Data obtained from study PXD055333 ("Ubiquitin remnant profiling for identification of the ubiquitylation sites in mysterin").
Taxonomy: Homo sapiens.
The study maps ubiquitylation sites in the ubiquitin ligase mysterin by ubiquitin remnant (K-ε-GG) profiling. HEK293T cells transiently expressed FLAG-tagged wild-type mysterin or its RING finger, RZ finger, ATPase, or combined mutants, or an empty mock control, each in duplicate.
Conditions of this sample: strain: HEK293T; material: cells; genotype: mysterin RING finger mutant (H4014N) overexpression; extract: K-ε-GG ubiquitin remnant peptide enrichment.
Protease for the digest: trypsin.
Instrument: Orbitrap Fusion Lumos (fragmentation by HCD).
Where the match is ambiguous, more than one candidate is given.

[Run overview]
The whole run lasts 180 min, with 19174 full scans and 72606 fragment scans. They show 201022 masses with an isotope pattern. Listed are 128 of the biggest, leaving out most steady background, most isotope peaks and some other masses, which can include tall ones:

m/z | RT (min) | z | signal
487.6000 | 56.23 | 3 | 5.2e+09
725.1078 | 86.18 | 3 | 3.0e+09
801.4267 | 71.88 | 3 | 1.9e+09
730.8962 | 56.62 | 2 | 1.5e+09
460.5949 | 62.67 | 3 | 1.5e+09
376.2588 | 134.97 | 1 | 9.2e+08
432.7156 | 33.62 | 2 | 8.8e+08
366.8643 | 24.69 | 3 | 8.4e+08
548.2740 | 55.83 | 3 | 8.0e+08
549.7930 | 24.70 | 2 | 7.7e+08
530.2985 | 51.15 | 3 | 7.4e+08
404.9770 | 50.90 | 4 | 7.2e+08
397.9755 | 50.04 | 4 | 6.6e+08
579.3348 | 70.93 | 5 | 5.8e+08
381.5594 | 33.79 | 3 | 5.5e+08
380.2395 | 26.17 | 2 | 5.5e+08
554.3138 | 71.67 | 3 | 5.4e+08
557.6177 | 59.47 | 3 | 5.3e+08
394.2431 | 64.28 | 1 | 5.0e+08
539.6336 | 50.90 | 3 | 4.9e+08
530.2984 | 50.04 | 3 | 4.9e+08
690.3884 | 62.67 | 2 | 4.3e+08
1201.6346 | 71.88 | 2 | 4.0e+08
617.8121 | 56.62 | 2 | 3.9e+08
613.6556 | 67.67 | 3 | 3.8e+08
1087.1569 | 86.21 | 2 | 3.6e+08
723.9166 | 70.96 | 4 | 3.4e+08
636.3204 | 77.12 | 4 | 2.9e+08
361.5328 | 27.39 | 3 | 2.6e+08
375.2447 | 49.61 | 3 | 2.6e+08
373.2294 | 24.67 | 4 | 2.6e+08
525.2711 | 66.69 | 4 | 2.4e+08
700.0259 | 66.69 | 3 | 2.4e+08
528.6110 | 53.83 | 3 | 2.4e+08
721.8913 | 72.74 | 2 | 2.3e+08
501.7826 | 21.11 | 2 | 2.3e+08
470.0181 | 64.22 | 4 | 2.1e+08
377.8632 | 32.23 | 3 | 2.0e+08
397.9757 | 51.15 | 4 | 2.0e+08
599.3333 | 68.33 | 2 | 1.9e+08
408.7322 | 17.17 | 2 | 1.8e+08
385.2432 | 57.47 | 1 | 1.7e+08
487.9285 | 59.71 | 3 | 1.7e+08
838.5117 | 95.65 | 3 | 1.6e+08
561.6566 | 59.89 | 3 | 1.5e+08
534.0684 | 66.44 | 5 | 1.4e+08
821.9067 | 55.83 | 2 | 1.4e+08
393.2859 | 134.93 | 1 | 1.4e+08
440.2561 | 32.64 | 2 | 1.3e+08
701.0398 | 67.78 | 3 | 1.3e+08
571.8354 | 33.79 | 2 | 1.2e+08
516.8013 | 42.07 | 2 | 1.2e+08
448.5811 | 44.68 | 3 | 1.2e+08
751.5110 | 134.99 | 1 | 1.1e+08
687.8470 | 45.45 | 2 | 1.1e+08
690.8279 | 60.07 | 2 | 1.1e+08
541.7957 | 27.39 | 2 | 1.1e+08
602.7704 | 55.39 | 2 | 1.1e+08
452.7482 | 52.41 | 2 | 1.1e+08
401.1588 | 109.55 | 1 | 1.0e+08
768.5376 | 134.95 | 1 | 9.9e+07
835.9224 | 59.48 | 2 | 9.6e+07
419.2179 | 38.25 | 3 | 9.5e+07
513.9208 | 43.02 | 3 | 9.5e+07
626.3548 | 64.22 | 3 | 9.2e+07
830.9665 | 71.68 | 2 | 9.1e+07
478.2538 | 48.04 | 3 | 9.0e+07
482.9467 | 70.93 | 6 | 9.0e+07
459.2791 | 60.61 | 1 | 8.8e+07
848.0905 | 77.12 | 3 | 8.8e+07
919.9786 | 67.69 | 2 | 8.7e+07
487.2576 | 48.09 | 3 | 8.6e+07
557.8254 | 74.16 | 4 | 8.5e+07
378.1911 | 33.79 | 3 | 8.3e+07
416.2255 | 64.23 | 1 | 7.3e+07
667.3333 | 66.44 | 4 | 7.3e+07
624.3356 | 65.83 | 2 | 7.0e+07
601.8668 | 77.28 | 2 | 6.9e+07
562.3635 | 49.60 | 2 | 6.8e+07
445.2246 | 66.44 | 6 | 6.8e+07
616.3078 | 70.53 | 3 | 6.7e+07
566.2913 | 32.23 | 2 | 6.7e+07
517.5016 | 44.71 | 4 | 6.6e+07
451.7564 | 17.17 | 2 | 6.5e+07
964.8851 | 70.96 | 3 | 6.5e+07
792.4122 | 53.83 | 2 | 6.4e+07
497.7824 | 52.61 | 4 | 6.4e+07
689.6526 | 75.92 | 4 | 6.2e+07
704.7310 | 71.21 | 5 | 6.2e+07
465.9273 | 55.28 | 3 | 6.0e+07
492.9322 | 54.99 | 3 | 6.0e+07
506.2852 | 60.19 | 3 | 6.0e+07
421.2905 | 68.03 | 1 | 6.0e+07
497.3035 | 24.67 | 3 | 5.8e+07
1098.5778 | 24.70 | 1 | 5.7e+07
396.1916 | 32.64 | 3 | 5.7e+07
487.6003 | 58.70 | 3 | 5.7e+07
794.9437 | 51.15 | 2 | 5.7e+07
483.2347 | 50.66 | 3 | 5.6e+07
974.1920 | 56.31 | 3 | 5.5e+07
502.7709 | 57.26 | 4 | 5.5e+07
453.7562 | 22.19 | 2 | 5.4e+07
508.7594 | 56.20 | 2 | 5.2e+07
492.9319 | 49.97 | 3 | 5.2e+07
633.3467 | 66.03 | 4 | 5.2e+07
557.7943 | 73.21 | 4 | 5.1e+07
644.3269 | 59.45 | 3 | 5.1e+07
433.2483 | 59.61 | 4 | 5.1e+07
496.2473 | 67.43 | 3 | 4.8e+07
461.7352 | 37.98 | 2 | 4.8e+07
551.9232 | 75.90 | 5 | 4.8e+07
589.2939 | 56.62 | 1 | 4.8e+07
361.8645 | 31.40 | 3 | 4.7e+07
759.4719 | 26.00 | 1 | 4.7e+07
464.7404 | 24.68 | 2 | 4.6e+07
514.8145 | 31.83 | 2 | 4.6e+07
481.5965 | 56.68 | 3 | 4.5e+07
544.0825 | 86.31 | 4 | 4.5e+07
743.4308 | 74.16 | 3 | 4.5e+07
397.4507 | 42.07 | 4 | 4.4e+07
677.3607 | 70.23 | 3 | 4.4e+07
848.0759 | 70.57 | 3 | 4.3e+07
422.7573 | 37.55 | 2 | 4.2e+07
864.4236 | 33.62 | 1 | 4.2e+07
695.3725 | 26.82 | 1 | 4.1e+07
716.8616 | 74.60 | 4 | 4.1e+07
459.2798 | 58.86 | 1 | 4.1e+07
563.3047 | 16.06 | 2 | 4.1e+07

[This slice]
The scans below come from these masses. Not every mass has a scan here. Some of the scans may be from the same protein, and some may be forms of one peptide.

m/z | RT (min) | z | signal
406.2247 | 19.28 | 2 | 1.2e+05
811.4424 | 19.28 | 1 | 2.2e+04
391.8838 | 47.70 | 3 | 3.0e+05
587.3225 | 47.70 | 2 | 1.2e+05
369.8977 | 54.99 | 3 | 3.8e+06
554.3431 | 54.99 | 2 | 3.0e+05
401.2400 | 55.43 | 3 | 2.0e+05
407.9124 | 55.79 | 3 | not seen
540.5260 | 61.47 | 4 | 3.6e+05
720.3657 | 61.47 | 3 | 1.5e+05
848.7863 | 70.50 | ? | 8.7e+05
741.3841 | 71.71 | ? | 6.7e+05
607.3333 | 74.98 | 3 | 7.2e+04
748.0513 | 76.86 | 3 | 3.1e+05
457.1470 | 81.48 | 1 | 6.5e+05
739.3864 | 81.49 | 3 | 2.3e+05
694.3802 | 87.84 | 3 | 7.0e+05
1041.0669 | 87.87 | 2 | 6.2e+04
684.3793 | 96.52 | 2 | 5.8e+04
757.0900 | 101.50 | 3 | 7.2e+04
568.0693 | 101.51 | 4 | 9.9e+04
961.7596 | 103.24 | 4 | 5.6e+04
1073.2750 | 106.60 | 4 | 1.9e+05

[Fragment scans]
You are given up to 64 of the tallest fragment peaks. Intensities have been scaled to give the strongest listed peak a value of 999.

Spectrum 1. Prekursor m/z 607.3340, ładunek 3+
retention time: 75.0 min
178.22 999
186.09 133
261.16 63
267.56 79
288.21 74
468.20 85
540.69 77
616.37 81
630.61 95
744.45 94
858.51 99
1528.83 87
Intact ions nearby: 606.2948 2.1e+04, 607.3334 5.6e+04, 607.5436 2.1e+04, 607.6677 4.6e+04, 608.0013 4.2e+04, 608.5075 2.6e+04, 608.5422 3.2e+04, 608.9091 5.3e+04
Ranking:
- ANSMGLFLQK[GG]TNIIR [90%]
Protein: Squalene synthase (FDFT1, P37268)
What each peak is: [(186.09, "b2"), (288.21, "y2"), (616.37, "y5"), (858.51, "y6")]

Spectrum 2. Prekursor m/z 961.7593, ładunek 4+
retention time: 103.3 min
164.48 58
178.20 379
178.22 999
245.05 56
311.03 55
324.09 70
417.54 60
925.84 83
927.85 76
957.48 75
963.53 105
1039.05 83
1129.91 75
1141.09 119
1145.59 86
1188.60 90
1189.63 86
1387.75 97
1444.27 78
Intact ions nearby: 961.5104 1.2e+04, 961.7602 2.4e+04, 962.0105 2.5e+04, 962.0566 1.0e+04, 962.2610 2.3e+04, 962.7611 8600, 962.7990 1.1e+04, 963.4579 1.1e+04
Ranking: not identified

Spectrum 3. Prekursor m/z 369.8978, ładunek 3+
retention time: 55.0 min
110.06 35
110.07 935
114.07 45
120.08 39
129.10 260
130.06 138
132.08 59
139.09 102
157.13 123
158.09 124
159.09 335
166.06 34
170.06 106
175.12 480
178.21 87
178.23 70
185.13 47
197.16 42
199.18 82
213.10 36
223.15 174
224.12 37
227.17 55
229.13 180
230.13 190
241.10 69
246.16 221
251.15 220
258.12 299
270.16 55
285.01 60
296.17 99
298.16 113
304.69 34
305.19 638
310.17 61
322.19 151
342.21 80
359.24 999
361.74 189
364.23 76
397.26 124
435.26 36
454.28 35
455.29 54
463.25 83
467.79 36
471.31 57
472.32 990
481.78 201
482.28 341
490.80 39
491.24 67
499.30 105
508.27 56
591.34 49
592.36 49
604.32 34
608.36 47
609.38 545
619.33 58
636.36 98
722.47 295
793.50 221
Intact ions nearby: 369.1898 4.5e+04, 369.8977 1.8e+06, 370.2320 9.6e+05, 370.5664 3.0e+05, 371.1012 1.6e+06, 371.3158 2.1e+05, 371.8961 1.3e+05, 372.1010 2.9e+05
Ranking:
- KWALHILAR [99%]
Protein: Importin-7 (IPO7, O95373)
What each peak is: [(110.07, "imm(H)"), (157.13, "int AL-CO"), (158.09, "b2²⁺"), (159.09, "imm(W)"), (175.12, "y1"), (185.13, "int AL"), (199.18, "int IL-CO"), (223.15, "int LH-CO"), (227.17, "int IL"), (229.13, "y2-NH3"), (230.13, "int WA-CO"), (246.16, "y2"), (251.15, "int LH"), (258.12, "int WA"), (298.16, "b2-NH3"), (305.19, "y5²⁺"), (310.17, "b5-NH3²⁺"), (322.19, "int ALH"), (342.21, "y3-NH3"), (359.24, "y3"), (361.74, "y6²⁺"), (364.23, "int LHI"), (397.26, "y7²⁺"), (455.29, "y4-NH3"), (471.31, "a4"), (472.32, "y4"), (481.78, "y8-NH3²⁺"), (499.30, "b4"), (508.27, "int WALH"), (592.36, "y5-NH3"), (608.36, "a5"), (609.38, "y5"), (619.33, "b5-NH3"), (636.36, "b5"), (722.47, "y6"), (793.50, "y7")]

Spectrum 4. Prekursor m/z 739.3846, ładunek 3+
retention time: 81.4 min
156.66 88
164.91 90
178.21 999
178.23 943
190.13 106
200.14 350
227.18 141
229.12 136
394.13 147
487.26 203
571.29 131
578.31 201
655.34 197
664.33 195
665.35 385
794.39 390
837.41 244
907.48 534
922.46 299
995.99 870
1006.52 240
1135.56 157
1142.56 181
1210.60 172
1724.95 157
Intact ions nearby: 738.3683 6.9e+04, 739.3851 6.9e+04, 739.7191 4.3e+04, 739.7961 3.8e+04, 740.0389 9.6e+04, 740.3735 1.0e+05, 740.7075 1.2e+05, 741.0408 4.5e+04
Ranking:
- LTGLHK[GG]MWEVLESTTQTK [90%]
Protein: Spectrin beta chain, non-erythrocytic 1 (SPTBN1, Q01082)
What each peak is: [(578.31, "y5"), (655.34, "b10²⁺"), (665.35, "y6"), (794.39, "y7"), (907.48, "y8"), (1006.52, "y9"), (1210.60, "b9")]

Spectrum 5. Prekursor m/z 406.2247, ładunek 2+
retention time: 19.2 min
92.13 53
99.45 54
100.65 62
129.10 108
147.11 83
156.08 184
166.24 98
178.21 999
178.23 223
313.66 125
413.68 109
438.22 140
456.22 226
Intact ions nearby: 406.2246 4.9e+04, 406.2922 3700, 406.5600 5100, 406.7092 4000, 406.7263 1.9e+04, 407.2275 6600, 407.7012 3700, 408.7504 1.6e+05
Ranking:
- LK[GG]ATAGH [90%]
Protein: Etoposide-induced protein 2.4 homolog (EI24, O14681)
What each peak is: [(156.08, "y1"), (438.22, "y5-H2O"), (456.22, "y5")]

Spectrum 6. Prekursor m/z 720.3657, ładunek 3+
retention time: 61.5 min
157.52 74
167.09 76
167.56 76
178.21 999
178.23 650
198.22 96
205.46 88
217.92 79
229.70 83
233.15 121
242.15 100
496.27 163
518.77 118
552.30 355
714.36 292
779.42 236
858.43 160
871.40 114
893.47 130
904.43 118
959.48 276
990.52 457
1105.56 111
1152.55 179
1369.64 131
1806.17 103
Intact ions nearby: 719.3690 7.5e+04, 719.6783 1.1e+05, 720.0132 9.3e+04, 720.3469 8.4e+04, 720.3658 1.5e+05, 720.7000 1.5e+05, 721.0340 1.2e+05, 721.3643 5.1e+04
Ranking:
- QLAQYHAK[GG]DPNNLFMVR [90%]
Protein: 26S proteasome non-ATPase regulatory subunit 2 (PSMD2, Q13200)
What each peak is: [(242.15, "b2"), (518.77, "b8-H2O²⁺"), (552.30, "y4"), (714.36, "precursor-H2O³⁺"), (779.42, "y6"), (893.47, "y7"), (959.48, "y15²⁺"), (990.52, "y8"), (1105.56, "y9"), (1152.55, "b9-NH3")]

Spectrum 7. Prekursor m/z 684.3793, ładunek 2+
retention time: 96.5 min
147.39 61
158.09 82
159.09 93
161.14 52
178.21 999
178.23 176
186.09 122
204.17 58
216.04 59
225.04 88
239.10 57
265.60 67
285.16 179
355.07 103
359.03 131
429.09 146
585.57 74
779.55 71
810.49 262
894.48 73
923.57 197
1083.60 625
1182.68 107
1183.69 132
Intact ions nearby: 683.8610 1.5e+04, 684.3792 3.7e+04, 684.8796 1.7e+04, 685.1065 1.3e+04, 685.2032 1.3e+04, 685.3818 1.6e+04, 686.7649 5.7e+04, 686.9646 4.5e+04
Ranking:
- NAVC[Carbamidomethyl]IFYLVLR [90%]
Protein: Squalene synthase (FDFT1, P37268)
What each peak is: [(158.09, "a2"), (186.09, "b2"), (285.16, "b3"), (810.49, "y6"), (923.57, "y7"), (1083.60, "y8"), (1182.68, "y9"), (1183.69, "y9+i")]

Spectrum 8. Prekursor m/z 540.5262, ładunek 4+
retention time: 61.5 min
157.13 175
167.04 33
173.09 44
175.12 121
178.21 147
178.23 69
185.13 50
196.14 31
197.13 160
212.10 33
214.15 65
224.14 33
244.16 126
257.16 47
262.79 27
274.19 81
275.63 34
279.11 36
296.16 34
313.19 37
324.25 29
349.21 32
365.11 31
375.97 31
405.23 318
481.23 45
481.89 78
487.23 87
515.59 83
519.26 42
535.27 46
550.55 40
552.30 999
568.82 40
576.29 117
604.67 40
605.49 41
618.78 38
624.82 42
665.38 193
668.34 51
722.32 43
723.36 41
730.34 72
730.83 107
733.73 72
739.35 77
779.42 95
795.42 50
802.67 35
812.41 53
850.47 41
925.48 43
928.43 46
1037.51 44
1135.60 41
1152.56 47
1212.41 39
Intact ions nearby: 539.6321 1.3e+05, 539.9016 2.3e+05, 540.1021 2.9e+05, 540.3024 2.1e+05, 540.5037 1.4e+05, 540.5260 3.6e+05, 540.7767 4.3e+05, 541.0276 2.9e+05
Ranking:
- QLAQYHAK[GG]DPNNLFMVR [99%]
Protein: 26S proteasome non-ATPase regulatory subunit 2 (PSMD2, Q13200)
What each peak is: [(157.13, "int LA-CO"), (175.12, "y1"), (185.13, "int LA"), (212.10, "int PN"), (214.15, "a2"), (224.14, "b2-H2O"), (257.16, "y2-NH3"), (274.19, "y2"), (279.11, "int FM"), (296.16, "b3-NH3"), (313.19, "b3"), (405.23, "y3"), (519.26, "y12³⁺"), (535.27, "y4-NH3"), (552.30, "y4"), (576.29, "b9-H2O²⁺"), (665.38, "y5"), (723.36, "b6-H2O"), (739.35, "b12-NH3²⁺"), (779.42, "y6"), (812.41, "b7"), (1037.51, "b8-NH3")]

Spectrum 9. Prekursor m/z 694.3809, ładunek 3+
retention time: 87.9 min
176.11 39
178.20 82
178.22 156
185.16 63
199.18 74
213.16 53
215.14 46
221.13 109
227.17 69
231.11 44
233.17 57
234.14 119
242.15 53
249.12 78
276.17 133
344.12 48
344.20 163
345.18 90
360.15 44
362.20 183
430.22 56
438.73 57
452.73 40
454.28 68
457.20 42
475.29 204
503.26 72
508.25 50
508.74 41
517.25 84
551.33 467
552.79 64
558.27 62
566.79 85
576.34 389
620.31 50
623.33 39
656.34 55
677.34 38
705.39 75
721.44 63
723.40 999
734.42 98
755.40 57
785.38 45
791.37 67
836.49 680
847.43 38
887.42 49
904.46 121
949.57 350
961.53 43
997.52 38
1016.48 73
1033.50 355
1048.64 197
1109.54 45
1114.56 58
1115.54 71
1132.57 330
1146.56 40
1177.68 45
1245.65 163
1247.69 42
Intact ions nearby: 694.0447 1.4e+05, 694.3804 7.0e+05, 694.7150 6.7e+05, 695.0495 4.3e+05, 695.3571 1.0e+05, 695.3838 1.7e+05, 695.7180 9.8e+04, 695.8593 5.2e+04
Ranking:
- FTEK[GG]GNLEVLLFTIQSK [99%]
Protein: Spectrin beta chain, non-erythrocytic 1 (SPTBN1, Q01082) (or a close relative)
What each peak is: [(185.16, "int VL-CO"), (199.18, "int LL-CO"), (213.16, "int VL"), (215.14, "int TI"), (221.13, "a2"), (227.17, "int LL"), (231.11, "b2-H2O"), (234.14, "y2"), (242.15, "int IQ"), (249.12, "b2"), (344.20, "y3-H2O"), (345.18, "y3-NH3"), (360.15, "b3-H2O"), (362.20, "y3"), (452.73, "b7²⁺"), (475.29, "y4"), (508.25, "b8-H2O²⁺"), (508.74, "b8-NH3²⁺"), (517.25, "b8²⁺"), (558.27, "b9-NH3²⁺"), (566.79, "b9²⁺"), (576.34, "y5"), (620.31, "b4"), (623.33, "b10²⁺"), (705.39, "y6-H2O"), (723.40, "y6"), (791.37, "b6"), (836.49, "y7"), (887.42, "b7-NH3"), (904.46, "b7"), (949.57, "y8"), (1033.50, "b8"), (1048.64, "y9"), (1114.56, "b9-H2O"), (1115.54, "b9-NH3"), (1132.57, "b9"), (1177.68, "y10"), (1245.65, "b10")]

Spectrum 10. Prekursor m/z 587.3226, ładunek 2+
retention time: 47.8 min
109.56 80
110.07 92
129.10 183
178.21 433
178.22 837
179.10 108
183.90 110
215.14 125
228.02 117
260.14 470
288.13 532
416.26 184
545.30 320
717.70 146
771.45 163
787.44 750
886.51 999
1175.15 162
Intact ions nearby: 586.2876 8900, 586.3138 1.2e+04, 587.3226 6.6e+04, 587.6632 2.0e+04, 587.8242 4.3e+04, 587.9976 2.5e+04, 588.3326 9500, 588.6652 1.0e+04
Ranking:
- TWVK[GG]ELQR [99%]
Protein: Ras-related protein Rab-5B (RAB5B, P61020)
What each peak is: [(260.14, "a2"), (288.13, "b2"), (416.26, "y3"), (545.30, "y4"), (787.44, "y5"), (886.51, "y6")]

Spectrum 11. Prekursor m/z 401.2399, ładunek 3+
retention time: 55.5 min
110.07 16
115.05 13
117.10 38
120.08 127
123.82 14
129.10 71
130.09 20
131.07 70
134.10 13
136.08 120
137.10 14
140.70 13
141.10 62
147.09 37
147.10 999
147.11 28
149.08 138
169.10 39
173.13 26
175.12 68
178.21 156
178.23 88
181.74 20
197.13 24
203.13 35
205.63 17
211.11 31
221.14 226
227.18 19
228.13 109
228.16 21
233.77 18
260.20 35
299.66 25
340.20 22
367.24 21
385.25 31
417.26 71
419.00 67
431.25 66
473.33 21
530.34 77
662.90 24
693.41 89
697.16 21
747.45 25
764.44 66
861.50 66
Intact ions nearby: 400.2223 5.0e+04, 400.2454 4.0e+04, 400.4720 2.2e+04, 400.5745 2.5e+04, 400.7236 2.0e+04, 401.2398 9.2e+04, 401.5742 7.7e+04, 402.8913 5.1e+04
Ranking:
- VQLPAYLK[GG]R [99%]
Protein: CDGSH iron-sulfur domain-containing protein 2 (CISD2, Q8N5K1)
What each peak is: [(136.08, "imm(Y)"), (175.12, "y1"), (211.11, "b2-NH3"), (228.13, "b2"), (417.26, "y2"), (431.25, "y6²⁺"), (530.34, "y3"), (693.41, "y4"), (764.44, "y5"), (861.50, "y6")]

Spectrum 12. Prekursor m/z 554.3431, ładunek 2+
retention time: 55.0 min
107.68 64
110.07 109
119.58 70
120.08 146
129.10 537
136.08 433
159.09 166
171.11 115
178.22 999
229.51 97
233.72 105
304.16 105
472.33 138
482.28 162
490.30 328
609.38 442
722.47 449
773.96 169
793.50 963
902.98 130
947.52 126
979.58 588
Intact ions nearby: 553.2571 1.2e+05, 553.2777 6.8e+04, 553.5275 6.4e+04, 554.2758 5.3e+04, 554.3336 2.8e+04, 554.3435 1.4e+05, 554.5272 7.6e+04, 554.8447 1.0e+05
The same neutral mass as scan 3, at another charge and at about the same time. Shared peaks include that scan's y4, y5, y6 and y7.
Ranking:
- KWALHILAR [99%]
Protein: Importin-7 (IPO7, O95373)
What each peak is: [(110.07, "imm(H)"), (159.09, "imm(W)"), (472.33, "y4"), (482.28, "b4-NH3"), (490.30, "y8²⁺"), (609.38, "y5"), (722.47, "y6"), (793.50, "y7"), (979.58, "y8")]

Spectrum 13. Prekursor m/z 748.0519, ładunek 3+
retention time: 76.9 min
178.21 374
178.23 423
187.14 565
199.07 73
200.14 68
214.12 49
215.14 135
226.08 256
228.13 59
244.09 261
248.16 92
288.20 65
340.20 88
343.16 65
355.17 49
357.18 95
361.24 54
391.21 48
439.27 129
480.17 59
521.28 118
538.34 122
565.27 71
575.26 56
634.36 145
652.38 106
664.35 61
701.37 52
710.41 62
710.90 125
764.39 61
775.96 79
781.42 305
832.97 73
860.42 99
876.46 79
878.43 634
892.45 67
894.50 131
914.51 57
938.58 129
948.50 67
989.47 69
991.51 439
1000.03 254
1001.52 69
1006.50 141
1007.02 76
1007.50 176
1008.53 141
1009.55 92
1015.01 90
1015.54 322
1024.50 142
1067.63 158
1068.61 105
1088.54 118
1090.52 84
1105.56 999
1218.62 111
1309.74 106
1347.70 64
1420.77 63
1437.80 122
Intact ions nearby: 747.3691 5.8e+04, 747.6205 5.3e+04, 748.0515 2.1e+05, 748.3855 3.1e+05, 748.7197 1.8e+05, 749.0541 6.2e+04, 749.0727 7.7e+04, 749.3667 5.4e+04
Ranking:
- ENPK[GG]VVNEINIEDLC[Carbamidomethyl]LTK [99%]
Protein: CDGSH iron-sulfur domain-containing protein 2 (CISD2, Q8N5K1)
What each peak is: [(187.14, "int LT-CO"), (200.14, "int IN-CO"), (214.12, "int VN"), (215.14, "int LT"), (226.08, "b2-H2O"), (228.13, "int IN"), (244.09, "b2"), (248.16, "y2"), (340.20, "int PK[GG]"), (343.16, "int VNE"), (357.18, "int NEI"), (361.24, "y3"), (391.21, "b6²⁺"), (439.27, "int PK[GG]V"), (521.28, "y4"), (538.34, "int PK[GG]VV"), (565.27, "b4-H2O"), (634.36, "y5"), (652.38, "int PK[GG]VVN"), (664.35, "b5-H2O"), (764.39, "b6-NH3"), (781.42, "b6"), (860.42, "y7-H2O"), (878.43, "y7"), (991.51, "y8"), (1000.03, "y16²⁺"), (1006.50, "b8-H2O"), (1007.50, "b8-H2O+i"), (1024.50, "b8"), (1088.54, "y9-NH3"), (1105.56, "y9"), (1347.70, "y11")]

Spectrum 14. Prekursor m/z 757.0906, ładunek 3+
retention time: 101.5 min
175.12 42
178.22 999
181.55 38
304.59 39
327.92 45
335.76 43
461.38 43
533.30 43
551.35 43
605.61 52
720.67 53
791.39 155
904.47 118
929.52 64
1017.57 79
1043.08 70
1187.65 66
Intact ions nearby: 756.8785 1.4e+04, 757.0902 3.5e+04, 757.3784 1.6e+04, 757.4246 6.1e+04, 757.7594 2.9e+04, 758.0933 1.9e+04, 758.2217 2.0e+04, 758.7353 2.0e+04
Ranking:
- LADLK[GG]QLWGLLIEETEKR [90%]
Protein: Spectrin beta chain, non-erythrocytic 1 (SPTBN1, Q01082)
What each peak is: [(175.12, "y1"), (533.30, "y4"), (791.39, "y6"), (904.47, "y7"), (1017.57, "y8"), (1043.08, "y16²⁺"), (1187.65, "y10")]

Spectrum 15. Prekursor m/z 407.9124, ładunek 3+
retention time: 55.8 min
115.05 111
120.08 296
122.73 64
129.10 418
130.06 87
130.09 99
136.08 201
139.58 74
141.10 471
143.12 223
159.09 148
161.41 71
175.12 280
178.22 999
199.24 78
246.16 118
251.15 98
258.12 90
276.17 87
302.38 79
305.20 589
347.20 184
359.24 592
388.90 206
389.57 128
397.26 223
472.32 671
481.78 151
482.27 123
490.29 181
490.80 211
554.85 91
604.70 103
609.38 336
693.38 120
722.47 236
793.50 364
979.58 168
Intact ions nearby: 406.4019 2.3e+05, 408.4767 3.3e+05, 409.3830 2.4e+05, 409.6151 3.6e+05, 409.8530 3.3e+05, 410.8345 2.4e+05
Compared with scan 12, the neutral mass is about 114.04 Da heavier. The peaks in common include scan 12's y4, y5, y6, y7, y8 and y8²⁺.
Ranking:
- K[GG]WALHILAR [99%]
Protein: Importin-7 (IPO7, O95373)
What each peak is: [(159.09, "imm(W)"), (175.12, "y1"), (246.16, "y2"), (258.12, "int WA"), (305.20, "y5²⁺"), (359.24, "y3"), (397.26, "y7²⁺"), (472.32, "y4"), (481.78, "y8-NH3²⁺"), (490.29, "y8²⁺"), (609.38, "y5"), (722.47, "y6"), (793.50, "y7"), (979.58, "y8")]

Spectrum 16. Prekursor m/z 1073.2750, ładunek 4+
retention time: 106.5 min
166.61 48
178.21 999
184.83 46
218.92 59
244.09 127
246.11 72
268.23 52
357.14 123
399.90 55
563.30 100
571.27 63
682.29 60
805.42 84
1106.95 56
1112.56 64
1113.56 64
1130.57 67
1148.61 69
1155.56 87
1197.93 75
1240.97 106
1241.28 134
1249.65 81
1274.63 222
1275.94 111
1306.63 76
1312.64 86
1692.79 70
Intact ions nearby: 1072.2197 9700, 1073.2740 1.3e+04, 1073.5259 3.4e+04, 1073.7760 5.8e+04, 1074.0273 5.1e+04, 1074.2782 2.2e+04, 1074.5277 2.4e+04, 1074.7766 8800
Ranking:
- [Acetyl]-ADQLTEEQIAEFKEAFSLFDKDGDGTITTK[GG]ELGTVMR [55%]
Protein: Calmodulin-1 (CALM1, P0DP23), if the peptide is right
What each peak is: [(357.14, "b3"), (563.30, "y5"), (571.27, "b5"), (805.42, "y7"), (1148.61, "y9"), (1249.65, "y10")]

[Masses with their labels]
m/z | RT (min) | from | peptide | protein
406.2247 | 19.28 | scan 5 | LK[GG]ATAGH | EI24
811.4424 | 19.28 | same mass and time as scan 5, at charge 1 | LK[GG]ATAGH | EI24
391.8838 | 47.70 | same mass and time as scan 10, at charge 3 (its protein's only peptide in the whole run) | TWVK[GG]ELQR | RAB5B (rests on one peptide)
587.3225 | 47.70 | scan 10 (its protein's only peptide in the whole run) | TWVK[GG]ELQR | RAB5B (rests on one peptide)
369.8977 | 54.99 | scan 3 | KWALHILAR | IPO7
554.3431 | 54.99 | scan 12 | KWALHILAR | IPO7
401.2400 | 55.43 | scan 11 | VQLPAYLK[GG]R | CISD2
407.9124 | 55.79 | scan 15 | K[GG]WALHILAR | IPO7
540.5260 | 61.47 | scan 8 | QLAQYHAK[GG]DPNNLFMVR | PSMD2
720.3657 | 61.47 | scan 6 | QLAQYHAK[GG]DPNNLFMVR | PSMD2
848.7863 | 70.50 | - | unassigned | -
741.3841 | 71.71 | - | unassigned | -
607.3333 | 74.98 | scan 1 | ANSMGLFLQK[GG]TNIIR | FDFT1
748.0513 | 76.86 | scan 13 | ENPK[GG]VVNEINIEDLC[Carbamidomethyl]LTK | CISD2
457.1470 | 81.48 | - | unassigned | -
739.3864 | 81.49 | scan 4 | LTGLHK[GG]MWEVLESTTQTK | SPTBN1
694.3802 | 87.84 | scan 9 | FTEK[GG]GNLEVLLFTIQSK | SPTBN1 (or a close relative)
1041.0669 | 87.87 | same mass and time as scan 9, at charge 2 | FTEK[GG]GNLEVLLFTIQSK | SPTBN1 (or a close relative)
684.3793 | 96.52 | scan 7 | NAVC[Carbamidomethyl]IFYLVLR | FDFT1
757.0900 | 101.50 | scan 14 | LADLK[GG]QLWGLLIEETEKR | SPTBN1
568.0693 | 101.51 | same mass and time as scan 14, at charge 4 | LADLK[GG]QLWGLLIEETEKR | SPTBN1
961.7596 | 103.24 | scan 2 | unassigned | -
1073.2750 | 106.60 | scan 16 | [Acetyl]-ADQLTEEQIAEFKEAFSLFDKDGDGTITTK[GG]ELGTVMR (uncertain) | CALM1, if the peptide is right

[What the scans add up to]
- Scans 1 and 7: 2 peptides of Squalene synthase (FDFT1, P37268). These scans cover residues 67-77 and 204-218 of its 417 residues.
- Scans 4, 9 and 14: 3 peptides of Spectrin beta chain, non-erythrocytic 1 (SPTBN1, Q01082). These scans cover residues 356-372, 1355-1372 and 1567-1584 of its 2364 residues. 1 of the peptides could also come from a close relative.
- Scans 11 and 13: 2 peptides of CDGSH iron-sulfur domain-containing protein 2 (CISD2, Q8N5K1). These scans cover residues 12-20 and 78-95 of its 135 residues.